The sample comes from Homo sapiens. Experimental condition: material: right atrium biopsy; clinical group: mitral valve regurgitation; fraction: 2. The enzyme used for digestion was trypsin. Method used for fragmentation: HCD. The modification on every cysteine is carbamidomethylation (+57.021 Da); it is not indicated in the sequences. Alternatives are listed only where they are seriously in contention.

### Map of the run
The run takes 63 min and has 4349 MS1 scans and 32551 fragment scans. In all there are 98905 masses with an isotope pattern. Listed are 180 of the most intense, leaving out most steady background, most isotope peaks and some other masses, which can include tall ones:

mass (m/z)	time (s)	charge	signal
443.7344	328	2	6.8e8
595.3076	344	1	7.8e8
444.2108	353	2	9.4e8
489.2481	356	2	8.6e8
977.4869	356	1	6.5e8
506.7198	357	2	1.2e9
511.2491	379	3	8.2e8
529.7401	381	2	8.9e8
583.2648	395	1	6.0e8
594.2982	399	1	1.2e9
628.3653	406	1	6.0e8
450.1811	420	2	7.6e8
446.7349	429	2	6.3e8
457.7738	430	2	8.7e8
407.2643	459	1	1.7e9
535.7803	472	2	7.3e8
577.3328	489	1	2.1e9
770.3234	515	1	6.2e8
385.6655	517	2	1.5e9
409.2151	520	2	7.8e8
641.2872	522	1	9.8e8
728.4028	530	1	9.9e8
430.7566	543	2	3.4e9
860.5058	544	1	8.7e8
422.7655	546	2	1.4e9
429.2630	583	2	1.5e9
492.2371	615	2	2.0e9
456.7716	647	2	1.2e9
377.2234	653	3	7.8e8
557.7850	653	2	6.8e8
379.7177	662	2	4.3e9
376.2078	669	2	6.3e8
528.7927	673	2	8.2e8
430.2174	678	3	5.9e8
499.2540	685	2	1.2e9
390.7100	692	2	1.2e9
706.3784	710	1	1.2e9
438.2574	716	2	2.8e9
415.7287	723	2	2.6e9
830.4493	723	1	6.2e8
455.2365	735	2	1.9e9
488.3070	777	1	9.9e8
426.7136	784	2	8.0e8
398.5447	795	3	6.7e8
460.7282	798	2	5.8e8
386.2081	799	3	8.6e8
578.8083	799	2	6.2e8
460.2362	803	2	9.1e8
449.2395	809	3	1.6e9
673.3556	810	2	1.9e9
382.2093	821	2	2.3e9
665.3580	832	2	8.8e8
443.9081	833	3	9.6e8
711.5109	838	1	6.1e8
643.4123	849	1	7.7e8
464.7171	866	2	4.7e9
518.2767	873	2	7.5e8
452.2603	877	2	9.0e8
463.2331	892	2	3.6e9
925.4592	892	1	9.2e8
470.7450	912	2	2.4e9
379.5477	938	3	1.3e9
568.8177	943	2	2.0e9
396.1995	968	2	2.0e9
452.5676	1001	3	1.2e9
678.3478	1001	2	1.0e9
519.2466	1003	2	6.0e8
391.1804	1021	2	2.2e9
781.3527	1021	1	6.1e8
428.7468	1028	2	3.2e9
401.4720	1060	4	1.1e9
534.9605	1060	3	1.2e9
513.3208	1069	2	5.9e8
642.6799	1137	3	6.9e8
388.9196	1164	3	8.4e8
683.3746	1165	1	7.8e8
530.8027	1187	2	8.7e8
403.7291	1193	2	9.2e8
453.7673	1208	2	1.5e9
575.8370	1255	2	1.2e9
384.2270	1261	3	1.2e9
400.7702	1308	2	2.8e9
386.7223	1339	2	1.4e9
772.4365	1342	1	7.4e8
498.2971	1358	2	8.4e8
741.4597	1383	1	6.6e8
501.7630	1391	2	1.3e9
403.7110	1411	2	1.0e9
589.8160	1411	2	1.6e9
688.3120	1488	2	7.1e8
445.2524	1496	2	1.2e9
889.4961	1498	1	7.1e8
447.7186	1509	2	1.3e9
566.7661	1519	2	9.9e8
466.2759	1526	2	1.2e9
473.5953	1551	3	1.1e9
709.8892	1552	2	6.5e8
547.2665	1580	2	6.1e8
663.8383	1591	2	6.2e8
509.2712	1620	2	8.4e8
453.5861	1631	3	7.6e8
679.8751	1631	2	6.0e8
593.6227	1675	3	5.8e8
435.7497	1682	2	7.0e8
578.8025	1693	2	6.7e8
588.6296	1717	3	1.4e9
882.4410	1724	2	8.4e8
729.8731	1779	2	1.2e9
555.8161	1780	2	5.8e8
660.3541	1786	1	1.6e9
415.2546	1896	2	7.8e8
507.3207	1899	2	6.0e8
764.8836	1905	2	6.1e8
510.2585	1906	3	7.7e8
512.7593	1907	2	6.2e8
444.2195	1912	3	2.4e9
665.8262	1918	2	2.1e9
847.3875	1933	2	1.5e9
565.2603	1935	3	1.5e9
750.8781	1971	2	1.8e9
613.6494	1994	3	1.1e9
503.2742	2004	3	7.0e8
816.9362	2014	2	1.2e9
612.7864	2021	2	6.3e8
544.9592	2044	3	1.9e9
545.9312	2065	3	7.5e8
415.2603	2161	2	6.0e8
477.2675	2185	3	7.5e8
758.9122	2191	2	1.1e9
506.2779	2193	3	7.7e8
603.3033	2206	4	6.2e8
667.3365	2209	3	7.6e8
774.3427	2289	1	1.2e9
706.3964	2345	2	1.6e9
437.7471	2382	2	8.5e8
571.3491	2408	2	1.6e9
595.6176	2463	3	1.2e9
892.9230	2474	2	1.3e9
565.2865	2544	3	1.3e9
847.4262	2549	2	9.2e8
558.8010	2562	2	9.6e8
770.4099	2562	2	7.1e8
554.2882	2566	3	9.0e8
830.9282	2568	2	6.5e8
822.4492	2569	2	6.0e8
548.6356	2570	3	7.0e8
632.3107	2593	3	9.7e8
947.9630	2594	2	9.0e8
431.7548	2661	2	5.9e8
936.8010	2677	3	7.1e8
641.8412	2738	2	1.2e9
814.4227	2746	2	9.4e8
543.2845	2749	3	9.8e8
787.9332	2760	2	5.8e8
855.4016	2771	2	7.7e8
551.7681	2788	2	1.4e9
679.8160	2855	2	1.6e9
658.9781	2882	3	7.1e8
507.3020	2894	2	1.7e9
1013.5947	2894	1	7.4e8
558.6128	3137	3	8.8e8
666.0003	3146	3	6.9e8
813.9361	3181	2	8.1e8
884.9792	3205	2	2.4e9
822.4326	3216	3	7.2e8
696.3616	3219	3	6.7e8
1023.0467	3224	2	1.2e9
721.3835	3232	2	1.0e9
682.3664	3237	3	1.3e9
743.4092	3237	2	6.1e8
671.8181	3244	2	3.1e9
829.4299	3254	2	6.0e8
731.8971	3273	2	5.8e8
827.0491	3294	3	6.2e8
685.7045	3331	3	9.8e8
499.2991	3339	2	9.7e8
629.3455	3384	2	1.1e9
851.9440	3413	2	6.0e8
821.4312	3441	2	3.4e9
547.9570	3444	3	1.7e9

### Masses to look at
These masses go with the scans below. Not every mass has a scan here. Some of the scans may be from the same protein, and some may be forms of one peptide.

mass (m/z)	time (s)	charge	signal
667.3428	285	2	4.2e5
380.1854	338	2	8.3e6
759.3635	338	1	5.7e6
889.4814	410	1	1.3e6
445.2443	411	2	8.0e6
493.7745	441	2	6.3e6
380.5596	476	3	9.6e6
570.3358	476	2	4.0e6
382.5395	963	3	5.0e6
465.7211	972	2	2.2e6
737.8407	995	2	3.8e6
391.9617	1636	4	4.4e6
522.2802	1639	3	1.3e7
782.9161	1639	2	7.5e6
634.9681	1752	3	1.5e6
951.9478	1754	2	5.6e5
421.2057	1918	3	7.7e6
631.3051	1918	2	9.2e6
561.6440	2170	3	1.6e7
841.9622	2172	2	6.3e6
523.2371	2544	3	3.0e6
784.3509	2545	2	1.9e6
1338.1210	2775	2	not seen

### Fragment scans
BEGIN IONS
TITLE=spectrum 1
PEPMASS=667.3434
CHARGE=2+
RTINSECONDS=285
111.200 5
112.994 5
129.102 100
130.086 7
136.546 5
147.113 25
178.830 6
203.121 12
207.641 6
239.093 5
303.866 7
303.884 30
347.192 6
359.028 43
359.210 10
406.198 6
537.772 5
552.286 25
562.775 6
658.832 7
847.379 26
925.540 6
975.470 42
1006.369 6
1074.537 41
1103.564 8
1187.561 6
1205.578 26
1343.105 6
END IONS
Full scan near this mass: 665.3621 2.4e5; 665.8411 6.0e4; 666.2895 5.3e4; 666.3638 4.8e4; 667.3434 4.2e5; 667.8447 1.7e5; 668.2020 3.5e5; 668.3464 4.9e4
Proposed peptide: KMVKDQQEAEK
Confidence in the match: 0.99
Peaks accounted for:
129.10 → y1-H2O
130.09 → y1-NH3
147.11 → y1
347.19 → y3
359.21 → b3
537.77 → y9++
658.83 → p-NH3++
847.38 → y7
975.47 → y8
1074.54 → y9
1187.56 → b10
1205.58 → y10

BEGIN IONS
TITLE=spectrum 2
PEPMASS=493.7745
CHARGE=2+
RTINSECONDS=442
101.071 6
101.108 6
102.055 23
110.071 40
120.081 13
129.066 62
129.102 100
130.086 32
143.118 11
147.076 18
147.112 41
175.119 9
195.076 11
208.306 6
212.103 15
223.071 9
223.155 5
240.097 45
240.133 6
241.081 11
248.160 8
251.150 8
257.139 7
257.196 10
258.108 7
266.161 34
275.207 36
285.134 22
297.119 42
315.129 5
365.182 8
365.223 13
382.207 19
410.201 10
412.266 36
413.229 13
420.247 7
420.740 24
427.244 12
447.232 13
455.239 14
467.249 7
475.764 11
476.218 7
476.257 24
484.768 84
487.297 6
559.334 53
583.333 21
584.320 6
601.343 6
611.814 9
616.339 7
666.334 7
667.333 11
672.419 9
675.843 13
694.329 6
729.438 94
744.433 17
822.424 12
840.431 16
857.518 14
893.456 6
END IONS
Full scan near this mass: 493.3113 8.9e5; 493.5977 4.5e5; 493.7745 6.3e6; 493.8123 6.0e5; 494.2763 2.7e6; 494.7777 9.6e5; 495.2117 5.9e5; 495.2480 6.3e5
Proposed peptide: EQGLFHKK
Confidence in the match: 0.99
Peaks accounted for:
101.07 → Q immonium
101.11 → K immonium
102.06 → a1
110.07 → H immonium
120.08 → F immonium
129.10 → y1-H2O
130.09 → y1-NH3
147.11 → y1
240.10 → b2-H2O
241.08 → b2-NH3
257.14 → internal-FH-CO
257.20 → y2-H2O
258.11 → b2
266.16 → internal-HK
275.21 → y2
285.13 → internal-FH
297.12 → b3-H2O
315.13 → b3
365.22 → y6++
410.20 → b4-H2O
412.27 → y3
413.23 → internal-FHK
420.74 → y7-NH3++
455.24 → internal-GLFH
484.77 → p-H2O++
559.33 → y4
672.42 → y5
694.33 → b6-H2O
729.44 → y6
822.42 → b7-H2O
840.43 → b7

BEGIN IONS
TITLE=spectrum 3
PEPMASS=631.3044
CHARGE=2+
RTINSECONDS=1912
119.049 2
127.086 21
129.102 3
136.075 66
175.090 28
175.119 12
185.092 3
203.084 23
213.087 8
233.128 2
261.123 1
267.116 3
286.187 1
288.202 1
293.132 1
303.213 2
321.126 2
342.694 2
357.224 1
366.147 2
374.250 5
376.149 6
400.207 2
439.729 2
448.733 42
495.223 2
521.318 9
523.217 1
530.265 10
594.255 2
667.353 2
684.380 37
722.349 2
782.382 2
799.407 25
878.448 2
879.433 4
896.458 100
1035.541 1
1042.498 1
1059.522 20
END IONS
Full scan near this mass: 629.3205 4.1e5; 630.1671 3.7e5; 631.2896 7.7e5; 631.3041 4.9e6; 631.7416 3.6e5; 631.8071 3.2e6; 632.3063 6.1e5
Proposed peptide: AMYPDYFAKR
Confidence in the match: 0.99
Peaks accounted for:
136.08 → Y immonium
175.09 → a2
175.12 → y1
185.09 → internal-PD-CO
203.08 → b2
213.09 → internal-PD
233.13 → internal-YP-CO
261.12 → internal-YP
286.19 → y2-NH3
303.21 → y2
342.69 → y5++
357.22 → y3-NH3
366.15 → b3
374.25 → y3
376.15 → internal-YPD
400.21 → y6++
439.73 → y7-H2O++
448.73 → y7++
521.32 → y4
523.22 → internal-PDYF
530.27 → y8++
594.26 → internal-PDYFA
667.35 → y5-NH3
684.38 → y5
722.35 → internal-PDYFAK
782.38 → y6-NH3
799.41 → y6
878.45 → y7-H2O
879.43 → y7-NH3
896.46 → y7
1042.50 → y8-NH3
1059.52 → y8

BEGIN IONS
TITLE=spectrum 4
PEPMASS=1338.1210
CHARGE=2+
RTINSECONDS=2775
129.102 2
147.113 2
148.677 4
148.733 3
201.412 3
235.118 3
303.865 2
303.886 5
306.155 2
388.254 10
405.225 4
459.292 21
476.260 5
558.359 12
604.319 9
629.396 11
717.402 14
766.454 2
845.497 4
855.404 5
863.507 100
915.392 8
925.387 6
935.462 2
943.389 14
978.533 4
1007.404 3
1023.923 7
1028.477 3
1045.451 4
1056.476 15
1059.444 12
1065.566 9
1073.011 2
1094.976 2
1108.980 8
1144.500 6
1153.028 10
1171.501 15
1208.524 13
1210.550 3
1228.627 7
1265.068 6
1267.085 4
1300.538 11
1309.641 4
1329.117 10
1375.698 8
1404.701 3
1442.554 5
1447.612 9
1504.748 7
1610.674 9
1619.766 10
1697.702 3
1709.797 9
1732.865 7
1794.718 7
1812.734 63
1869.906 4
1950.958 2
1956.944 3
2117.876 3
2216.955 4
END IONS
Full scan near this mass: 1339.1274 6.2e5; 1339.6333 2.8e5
Proposed peptide: AALDCSTSHLDEFYSDPHAVAGALK
Confidence in the match: 0.99
Peaks accounted for:
129.10 → y1-H2O
147.11 → y1
235.12 → internal-PH
306.16 → internal-PHA
388.25 → y4
405.23 → internal-PHAV
459.29 → y5
476.26 → internal-PHAVA
558.36 → y6
629.40 → y7
766.45 → y8
863.51 → y9
915.39 → a9
925.39 → b9-H2O
935.46 → y17++
943.39 → b9
978.53 → y10
1023.92 → b18++
1028.48 → a10
1056.48 → b10
1059.44 → b19++
1065.57 → y11
1073.01 → y20++
1108.98 → b20++
1144.50 → b21++
1153.03 → y21++
1171.50 → b11
1208.52 → b23++
1210.55 → y22++
1228.63 → y12
1265.07 → b24++
1267.09 → y23++
1300.54 → b12
1329.12 → p-H2O++
1375.70 → y13
1447.61 → b13
1504.75 → y14
1610.67 → b14
1619.77 → y15
1697.70 → b15
1794.72 → b16-H2O
1812.73 → b16
1869.91 → y17
1956.94 → y18
2117.88 → b19
2216.96 → b20

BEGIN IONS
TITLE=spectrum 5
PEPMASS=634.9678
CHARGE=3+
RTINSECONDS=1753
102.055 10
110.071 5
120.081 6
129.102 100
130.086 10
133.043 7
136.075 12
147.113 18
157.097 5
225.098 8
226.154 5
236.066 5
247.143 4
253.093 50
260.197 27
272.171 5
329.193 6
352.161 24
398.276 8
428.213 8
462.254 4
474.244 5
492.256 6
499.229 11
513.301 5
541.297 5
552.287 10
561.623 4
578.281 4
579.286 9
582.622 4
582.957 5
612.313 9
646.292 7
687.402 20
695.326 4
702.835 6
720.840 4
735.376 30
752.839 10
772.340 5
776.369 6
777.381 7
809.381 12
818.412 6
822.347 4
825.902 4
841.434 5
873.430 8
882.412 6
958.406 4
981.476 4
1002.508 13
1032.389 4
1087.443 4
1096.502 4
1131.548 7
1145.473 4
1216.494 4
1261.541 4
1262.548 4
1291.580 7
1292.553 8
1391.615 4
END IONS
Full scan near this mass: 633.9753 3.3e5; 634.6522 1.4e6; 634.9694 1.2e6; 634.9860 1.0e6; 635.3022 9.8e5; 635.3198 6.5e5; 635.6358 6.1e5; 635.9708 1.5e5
Proposed peptide: DHVFLCEGEEPKSDLK
Confidence in the match: 0.99
Peaks accounted for:
102.06 → E immonium
110.07 → H immonium
120.08 → F immonium
129.10 → y1-H2O
130.09 → y1-NH3
133.04 → C(cam) immonium
147.11 → y1
225.10 → a2
226.15 → internal-PK
247.14 → internal-VF
253.09 → b2
260.20 → y2
352.16 → b3
428.21 → internal-PKSD
462.25 → y4
499.23 → b4
541.30 → internal-PKSDL
612.31 → b5
646.29 → y11++
687.40 → y6
702.84 → y12++
772.34 → b6
776.37 → y13++
822.35 → b14++
825.90 → y14++
958.41 → b8
1002.51 → y9
1087.44 → b9
1131.55 → y10
1216.49 → b10
1291.58 → y11
Probable second peptide in the scan: GVKIDKTDYM[+15.9949]VGSYGPR [z=3] - b2 157.10, y2 272.17, y3 329.19, b4 398.28, y4 492.26, b5 513.30, y5 579.29, y7 735.38, y8 882.41, y11 1261.54

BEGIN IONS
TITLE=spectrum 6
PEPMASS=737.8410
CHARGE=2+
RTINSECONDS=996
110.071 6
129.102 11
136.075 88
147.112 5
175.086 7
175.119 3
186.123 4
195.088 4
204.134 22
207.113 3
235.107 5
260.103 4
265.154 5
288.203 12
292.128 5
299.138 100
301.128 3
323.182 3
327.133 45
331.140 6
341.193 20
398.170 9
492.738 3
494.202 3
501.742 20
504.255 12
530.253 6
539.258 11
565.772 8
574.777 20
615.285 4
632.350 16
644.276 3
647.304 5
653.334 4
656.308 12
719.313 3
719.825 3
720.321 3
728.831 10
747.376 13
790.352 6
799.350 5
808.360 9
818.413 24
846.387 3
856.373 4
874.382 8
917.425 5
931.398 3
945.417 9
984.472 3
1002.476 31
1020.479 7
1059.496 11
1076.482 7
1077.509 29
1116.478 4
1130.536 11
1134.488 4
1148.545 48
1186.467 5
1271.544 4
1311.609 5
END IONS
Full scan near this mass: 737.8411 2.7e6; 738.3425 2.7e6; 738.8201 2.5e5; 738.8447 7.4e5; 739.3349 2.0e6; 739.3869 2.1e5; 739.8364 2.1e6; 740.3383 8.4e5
Proposed peptide: YYAGW[+15.9949]ADKYHGK
Confidence in the match: 0.90
Peaks accounted for:
110.07 → H immonium
129.10 → y1-H2O
136.08 → Y immonium
147.11 → y1
186.12 → y2-H2O
195.09 → internal-HG
204.13 → y2
207.11 → internal-YA-CO
235.11 → internal-YA
260.10 → internal-GW[+15.9949]
292.13 → internal-YAG
299.14 → a2
301.13 → internal-YH
323.18 → y3-H2O
327.13 → b2
331.14 → internal-AGW[+15.9949]
341.19 → y3
398.17 → b3
494.20 → internal-YAGW[+15.9949]
501.74 → y8-H2O++
504.26 → y4
530.25 → y9-H2O++
539.26 → y9++
565.77 → y10-H2O++
574.78 → y10++
632.35 → y5
647.30 → y11-H2O++
656.31 → y11++
728.83 → p-H2O++
747.38 → y6
818.41 → y7
1002.48 → y8-H2O
1020.48 → y8
1059.50 → y9-H2O
1077.51 → y9
1116.48 → b9-H2O
1130.54 → y10-H2O
1134.49 → b9
1148.55 → y10
1271.54 → b10
1311.61 → y11

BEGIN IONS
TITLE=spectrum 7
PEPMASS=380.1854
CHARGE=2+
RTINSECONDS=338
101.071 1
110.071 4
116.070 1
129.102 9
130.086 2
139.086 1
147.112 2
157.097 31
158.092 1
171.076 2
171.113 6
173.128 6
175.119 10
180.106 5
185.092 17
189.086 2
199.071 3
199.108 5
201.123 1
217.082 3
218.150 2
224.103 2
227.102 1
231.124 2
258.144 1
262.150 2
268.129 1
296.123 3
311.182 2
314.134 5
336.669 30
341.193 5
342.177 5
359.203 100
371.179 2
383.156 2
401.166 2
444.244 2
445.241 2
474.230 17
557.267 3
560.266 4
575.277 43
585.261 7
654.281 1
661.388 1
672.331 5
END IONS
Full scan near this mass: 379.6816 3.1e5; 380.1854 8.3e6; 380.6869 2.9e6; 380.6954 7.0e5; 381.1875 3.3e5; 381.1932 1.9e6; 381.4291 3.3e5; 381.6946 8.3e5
Proposed peptide: SPTDPSR
Confidence in the match: 0.99
Peaks accounted for:
157.10 → a2
158.09 → y1-NH3
171.11 → internal-PT-CO
175.12 → y1
185.09 → b2
189.09 → internal-TD-CO
199.07 → internal-TD-H2O
199.11 → internal-PT
217.08 → internal-TD
258.14 → a3
262.15 → y2
268.13 → b3-H2O
296.12 → internal-PTD-H2O
314.13 → internal-PTD
336.67 → y6++
341.19 → y3-H2O
342.18 → y3-NH3
359.20 → y3
371.18 → p-H2O++
383.16 → b4-H2O
401.17 → b4
474.23 → y4
557.27 → y5-H2O
575.28 → y5
672.33 → y6

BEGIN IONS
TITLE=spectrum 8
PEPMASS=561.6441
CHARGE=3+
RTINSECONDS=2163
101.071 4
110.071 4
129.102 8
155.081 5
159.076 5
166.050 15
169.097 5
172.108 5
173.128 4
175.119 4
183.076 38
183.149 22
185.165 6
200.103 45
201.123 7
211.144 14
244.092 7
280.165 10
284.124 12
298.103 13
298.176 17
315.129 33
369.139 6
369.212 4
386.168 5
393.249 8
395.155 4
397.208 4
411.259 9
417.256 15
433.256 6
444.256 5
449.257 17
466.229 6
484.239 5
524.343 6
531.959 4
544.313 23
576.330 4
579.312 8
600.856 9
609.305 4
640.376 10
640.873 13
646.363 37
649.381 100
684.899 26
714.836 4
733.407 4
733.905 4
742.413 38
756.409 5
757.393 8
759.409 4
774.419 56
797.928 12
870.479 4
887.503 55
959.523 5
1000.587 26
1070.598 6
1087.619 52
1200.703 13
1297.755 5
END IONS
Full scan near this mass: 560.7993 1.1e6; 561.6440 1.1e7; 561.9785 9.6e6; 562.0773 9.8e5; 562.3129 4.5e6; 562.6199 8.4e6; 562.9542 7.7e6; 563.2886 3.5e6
Proposed peptide: AQDAPLSLLQTQGGRK
Confidence in the match: 0.99
Peaks accounted for:
101.07 → Q immonium
129.10 → y1-H2O
169.10 → internal-AP
172.11 → a2
173.13 → internal-LS-CO
183.08 → b2-NH3
183.15 → internal-PL-CO
200.10 → b2
201.12 → internal-LS
211.14 → internal-PL
244.09 → internal-QD
280.17 → internal-PLS-H2O
284.12 → internal-DAP
298.10 → b3-NH3
298.18 → internal-PLS
315.13 → b3
369.14 → b4-NH3
369.21 → internal-APLS
386.17 → b4
397.21 → internal-DAPL
411.26 → internal-PLSL
417.26 → y4
444.26 → y8++
524.34 → internal-PLSLL
544.31 → y10++
600.86 → y11++
640.38 → y12-H2O++
640.87 → y12-NH3++
646.36 → y6
649.38 → y12++
684.90 → y13++
733.41 → y14-H2O++
733.91 → y14-NH3++
742.41 → y14++
756.41 → y7-H2O
757.39 → y7-NH3
774.42 → y7
797.93 → y15-NH3++
870.48 → y8-NH3
887.50 → y8
1000.59 → y9
1070.60 → y10-NH3
1087.62 → y10
1200.70 → y11
1297.76 → y12

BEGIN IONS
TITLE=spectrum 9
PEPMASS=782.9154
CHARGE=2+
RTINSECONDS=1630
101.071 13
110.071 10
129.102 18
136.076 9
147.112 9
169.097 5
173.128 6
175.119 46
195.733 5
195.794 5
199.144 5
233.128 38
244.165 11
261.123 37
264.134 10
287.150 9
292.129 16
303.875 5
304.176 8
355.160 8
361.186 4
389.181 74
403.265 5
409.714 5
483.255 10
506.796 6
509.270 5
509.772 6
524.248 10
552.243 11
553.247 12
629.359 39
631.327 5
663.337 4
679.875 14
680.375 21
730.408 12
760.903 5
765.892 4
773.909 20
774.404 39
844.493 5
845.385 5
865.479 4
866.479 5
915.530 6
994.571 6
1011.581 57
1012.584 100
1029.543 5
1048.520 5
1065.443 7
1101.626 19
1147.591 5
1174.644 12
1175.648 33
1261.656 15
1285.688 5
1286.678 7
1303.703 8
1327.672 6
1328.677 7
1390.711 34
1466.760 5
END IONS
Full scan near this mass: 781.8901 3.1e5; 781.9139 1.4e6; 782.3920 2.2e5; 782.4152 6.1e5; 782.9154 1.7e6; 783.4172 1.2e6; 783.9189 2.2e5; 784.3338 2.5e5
Proposed peptide: FRCPTSLSVVKDR
Confidence in the match: 0.90
Peaks accounted for:
175.12 → y1
287.15 → b2-NH3
304.18 → b2
631.33 → y11++
773.91 → p-H2O++
774.40 → p-NH3++
1048.52 → b9
1101.63 → y10
1147.59 → b10
1261.66 → y11
1390.71 → b12
Probable second peptide in the scan: PYQYPALTPEQKK [z=2] - y1 147.11, b2 261.12, b3 389.18, y3 403.27, b4 552.24, y5 629.36, y6 730.41, y9 1011.58, y10 1174.64

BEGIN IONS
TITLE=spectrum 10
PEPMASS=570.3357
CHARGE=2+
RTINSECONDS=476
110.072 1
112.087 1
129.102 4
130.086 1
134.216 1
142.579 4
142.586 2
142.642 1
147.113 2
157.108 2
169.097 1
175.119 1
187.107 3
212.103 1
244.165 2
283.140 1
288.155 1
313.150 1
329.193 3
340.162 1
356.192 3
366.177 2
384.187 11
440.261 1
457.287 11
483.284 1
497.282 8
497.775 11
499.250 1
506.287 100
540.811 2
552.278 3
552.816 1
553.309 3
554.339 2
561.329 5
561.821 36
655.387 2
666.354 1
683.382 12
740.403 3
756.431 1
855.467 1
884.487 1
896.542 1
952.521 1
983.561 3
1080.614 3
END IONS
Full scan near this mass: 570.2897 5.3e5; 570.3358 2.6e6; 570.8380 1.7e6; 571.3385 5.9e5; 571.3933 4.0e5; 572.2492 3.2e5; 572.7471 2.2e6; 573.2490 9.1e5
Proposed peptide: RVQGLEGPRK
Confidence in the match: 0.99
Peaks accounted for:
112.09 → R-NH3 immonium
129.10 → y1-H2O
130.09 → y1-NH3
147.11 → y1
440.26 → y4-NH3
457.29 → y4
497.28 → b9++
554.34 → b5
561.33 → p-H2O++
561.82 → p-NH3++
655.39 → a6
666.35 → b6-NH3
683.38 → b6
740.40 → b7
756.43 → y7
884.49 → y8
983.56 → y9

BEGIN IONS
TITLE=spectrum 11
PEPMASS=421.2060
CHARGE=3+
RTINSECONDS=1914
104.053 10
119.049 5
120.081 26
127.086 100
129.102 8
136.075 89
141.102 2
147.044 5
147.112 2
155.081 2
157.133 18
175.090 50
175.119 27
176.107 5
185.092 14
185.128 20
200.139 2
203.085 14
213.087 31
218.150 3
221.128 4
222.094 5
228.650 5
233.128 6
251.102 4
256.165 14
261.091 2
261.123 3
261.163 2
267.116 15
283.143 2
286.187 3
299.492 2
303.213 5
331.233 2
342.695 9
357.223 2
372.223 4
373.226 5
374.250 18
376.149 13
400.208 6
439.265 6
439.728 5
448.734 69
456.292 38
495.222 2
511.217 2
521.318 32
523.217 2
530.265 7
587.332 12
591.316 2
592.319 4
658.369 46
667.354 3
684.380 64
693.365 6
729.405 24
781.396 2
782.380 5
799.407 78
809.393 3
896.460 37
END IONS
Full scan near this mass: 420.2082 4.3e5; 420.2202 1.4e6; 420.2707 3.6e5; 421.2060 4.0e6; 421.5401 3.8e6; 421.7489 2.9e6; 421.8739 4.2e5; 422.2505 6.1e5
Same neutral mass as scan 3, at another charge and at about the same time. Recurring here: scan 3's y4, y5, y5++, y6, y6++, y7, y7++ and y8++.
Proposed peptide: AMYPDYFAKR
Confidence in the match: 0.99
Peaks accounted for:
104.05 → M immonium
120.08 → F immonium
136.08 → Y immonium
175.09 → a2
175.12 → y1
185.09 → internal-PD-CO
200.14 → internal-AK
203.09 → b2
213.09 → internal-PD
233.13 → internal-YP-CO
261.12 → internal-YP
261.16 → y4++
286.19 → y2-NH3
299.49 → y7+++
303.21 → y2
342.70 → y5++
357.22 → y3-NH3
374.25 → y3
376.15 → internal-YPD
400.21 → y6++
439.73 → y7-H2O++
448.73 → y7++
521.32 → y4
523.22 → internal-PDYF
530.27 → y8++
667.35 → y5-NH3
684.38 → y5
781.40 → y6-H2O
782.38 → y6-NH3
799.41 → y6
896.46 → y7

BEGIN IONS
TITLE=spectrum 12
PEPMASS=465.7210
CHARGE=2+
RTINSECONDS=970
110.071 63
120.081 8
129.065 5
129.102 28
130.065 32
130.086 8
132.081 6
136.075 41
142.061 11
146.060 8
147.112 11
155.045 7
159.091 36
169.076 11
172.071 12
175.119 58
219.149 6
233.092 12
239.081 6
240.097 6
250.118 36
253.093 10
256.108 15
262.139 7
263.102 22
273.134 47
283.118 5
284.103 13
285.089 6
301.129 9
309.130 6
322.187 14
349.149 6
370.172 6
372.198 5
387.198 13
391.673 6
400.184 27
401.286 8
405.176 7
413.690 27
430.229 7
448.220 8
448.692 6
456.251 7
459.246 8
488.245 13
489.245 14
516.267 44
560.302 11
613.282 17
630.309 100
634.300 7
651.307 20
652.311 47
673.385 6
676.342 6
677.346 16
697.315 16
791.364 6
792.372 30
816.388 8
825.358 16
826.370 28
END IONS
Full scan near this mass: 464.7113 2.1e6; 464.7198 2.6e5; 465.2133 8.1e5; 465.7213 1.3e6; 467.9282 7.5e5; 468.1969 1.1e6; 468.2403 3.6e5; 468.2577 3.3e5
Proposed peptide: NWNGHFR
Confidence in the match: 0.99
Peaks accounted for:
110.07 → H immonium
120.08 → F immonium
159.09 → W immonium
172.07 → internal-NG
175.12 → y1
273.13 → a2
283.12 → b2-H2O
284.10 → b2-NH3
301.13 → b2
309.13 → internal-NGH
322.19 → y2
400.18 → y6-NH3++
459.25 → y3
516.27 → y4
613.28 → y5-NH3
630.31 → y5
816.39 → y6

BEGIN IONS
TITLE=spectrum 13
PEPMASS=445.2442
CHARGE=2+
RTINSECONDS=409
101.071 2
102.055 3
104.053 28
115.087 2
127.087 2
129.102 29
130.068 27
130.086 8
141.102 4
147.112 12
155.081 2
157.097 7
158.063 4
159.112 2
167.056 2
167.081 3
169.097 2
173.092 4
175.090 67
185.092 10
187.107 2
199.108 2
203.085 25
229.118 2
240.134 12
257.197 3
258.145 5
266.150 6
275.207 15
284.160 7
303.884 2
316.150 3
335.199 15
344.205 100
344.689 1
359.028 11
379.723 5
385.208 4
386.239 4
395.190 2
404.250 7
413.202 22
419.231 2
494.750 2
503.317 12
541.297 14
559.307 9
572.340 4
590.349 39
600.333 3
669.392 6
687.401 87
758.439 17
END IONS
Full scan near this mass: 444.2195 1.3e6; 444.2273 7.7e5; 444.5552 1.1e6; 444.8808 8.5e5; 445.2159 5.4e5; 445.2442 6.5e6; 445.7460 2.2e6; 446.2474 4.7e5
Proposed peptide: MAPSVEKK
Confidence in the match: 0.99
Peaks accounted for:
102.06 → E immonium
104.05 → M immonium
129.10 → y1-H2O
130.09 → y1-NH3
141.10 → internal-AP-CO
147.11 → y1
157.10 → internal-PS-CO
159.11 → internal-SV-CO
167.08 → internal-PS-H2O
169.10 → internal-AP
175.09 → a2
185.09 → internal-PS
187.11 → internal-SV
203.09 → b2
229.12 → internal-VE
240.13 → internal-EK-H2O
257.20 → y2-H2O
258.15 → internal-EK
266.15 → internal-PSV-H2O
275.21 → y2
284.16 → internal-PSV
316.15 → internal-SVE
335.20 → y6-H2O++
344.21 → y6++
379.72 → y7++
386.24 → y3-H2O
404.25 → y3
413.20 → internal-PSVE
503.32 → y4
541.30 → internal-PSVEK
572.34 → y5-H2O
590.35 → y5
669.39 → y6-H2O
687.40 → y6
758.44 → y7

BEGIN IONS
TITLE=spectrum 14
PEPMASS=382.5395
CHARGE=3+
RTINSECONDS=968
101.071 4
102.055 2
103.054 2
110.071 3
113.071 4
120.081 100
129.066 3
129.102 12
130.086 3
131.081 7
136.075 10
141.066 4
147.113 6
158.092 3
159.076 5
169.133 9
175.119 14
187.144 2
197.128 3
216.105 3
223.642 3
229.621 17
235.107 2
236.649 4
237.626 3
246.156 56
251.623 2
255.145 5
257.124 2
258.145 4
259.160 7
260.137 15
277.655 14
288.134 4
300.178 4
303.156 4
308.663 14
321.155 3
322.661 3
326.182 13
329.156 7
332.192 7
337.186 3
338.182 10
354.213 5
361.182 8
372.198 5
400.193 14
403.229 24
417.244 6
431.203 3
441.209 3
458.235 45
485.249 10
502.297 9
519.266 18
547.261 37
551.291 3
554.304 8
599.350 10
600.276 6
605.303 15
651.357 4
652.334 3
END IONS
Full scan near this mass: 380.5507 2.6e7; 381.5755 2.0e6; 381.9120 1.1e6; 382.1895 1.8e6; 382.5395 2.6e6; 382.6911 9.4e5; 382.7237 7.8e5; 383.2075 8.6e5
Proposed peptide: GRDAFPVAGQK
Confidence in the match: 0.99
Peaks accounted for:
101.07 → Q immonium
120.08 → F immonium
129.07 → internal-AG
129.10 → y1-H2O
130.09 → y1-NH3
147.11 → y1
169.13 → internal-PV-CO
197.13 → internal-PV
257.12 → internal-AGQ
258.15 → y2-NH3
300.18 → y6++
322.66 → b6++
329.16 → b3
332.19 → y3
372.20 → b7++
400.19 → b4
403.23 → y4
458.24 → y9-NH3++
502.30 → y5
519.27 → a5
547.26 → b5
599.35 → y6

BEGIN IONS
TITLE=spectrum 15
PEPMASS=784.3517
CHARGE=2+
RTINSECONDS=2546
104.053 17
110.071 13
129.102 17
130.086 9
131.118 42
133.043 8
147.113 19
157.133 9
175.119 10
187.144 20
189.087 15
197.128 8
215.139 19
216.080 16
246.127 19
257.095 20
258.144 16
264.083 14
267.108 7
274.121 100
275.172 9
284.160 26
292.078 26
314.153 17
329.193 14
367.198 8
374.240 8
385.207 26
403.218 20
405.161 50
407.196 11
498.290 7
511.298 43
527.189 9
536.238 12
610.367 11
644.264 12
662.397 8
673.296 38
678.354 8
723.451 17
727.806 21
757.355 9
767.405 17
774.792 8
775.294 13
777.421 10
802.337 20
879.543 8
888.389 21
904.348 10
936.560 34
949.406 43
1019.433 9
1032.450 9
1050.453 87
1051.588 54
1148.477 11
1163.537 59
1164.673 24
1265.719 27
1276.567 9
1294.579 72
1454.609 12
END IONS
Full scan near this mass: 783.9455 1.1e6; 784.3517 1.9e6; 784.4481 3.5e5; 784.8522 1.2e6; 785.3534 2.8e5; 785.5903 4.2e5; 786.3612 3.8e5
Proposed peptide: ICMLTFEHEMEK
Confidence in the match: 0.99
Peaks accounted for:
104.05 → M immonium
110.07 → H immonium
129.10 → y1-H2O
130.09 → y1-NH3
133.04 → C(cam) immonium
147.11 → y1
187.14 → internal-LT-CO
197.13 → internal-LT-H2O
215.14 → internal-LT
246.13 → a2
258.14 → y2-H2O
264.08 → internal-CM-CO
267.11 → internal-EH
274.12 → b2
292.08 → internal-CM
405.16 → b3
407.20 → y3
527.19 → internal-EHEM
536.24 → y4
673.30 → y5
727.81 → y11++
802.34 → y6
949.41 → y7
1050.45 → y8
1163.54 → y9
1276.57 → y10-H2O
1294.58 → y10
1454.61 → y11

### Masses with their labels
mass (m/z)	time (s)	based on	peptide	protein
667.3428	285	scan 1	KMVKDQQEAEK	DYNC1H1
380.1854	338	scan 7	SPTDPSR	ENO2
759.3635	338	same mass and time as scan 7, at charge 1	SPTDPSR	ENO2
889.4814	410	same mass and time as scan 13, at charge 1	MAPSVEKK	DYNC1H1
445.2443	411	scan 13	MAPSVEKK	DYNC1H1
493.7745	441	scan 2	EQGLFHKK	VPS13C
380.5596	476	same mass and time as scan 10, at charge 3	RVQGLEGPRK	NES
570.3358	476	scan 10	RVQGLEGPRK	NES
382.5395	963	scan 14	GRDAFPVAGQK	RAD23A
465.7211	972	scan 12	NWNGHFR	VPS13C
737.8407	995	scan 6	YYAGW[+15.9949]ADKYHGK	ALDH2
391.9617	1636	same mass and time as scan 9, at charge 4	FRCPTSLSVVKDR	CAVIN4
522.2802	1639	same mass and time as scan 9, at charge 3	FRCPTSLSVVKDR	CAVIN4
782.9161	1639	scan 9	FRCPTSLSVVKDR	CAVIN4
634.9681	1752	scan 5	DHVFLCEGEEPKSDLK	JPT2
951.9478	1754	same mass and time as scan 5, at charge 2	DHVFLCEGEEPKSDLK	JPT2
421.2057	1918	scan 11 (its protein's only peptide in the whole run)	AMYPDYFAKR	NDUFB9 (rests on one peptide)
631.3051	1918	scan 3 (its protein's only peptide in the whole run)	AMYPDYFAKR	NDUFB9 (rests on one peptide)
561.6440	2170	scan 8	AQDAPLSLLQTQGGRK	NES
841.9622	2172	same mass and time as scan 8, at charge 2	AQDAPLSLLQTQGGRK	NES
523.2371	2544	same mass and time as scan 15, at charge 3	ICMLTFEHEMEK	MKRN2
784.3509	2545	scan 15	ICMLTFEHEMEK	MKRN2
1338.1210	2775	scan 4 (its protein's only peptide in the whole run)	AALDCSTSHLDEFYSDPHAVAGALK	ARHGAP17 (rests on one peptide)

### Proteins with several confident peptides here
- Scans 1 and 13: 2 peptides of Cytoplasmic dynein 1 heavy chain 1 (DYNC1H1, Q14204). These scans cover residues 178-185 and 3242-3252 of its 4646 residues.
- Scans 2 and 12: 2 peptides of Intermembrane lipid transfer protein VPS13C (VPS13C, Q709C8). These scans cover residues 2722-2728 and 3693-3700 of its 3753 residues.
- Scans 8 and 10: 2 peptides of Nestin (NES, P48681). These scans cover residues 407-422 and 1133-1142 of its 1621 residues.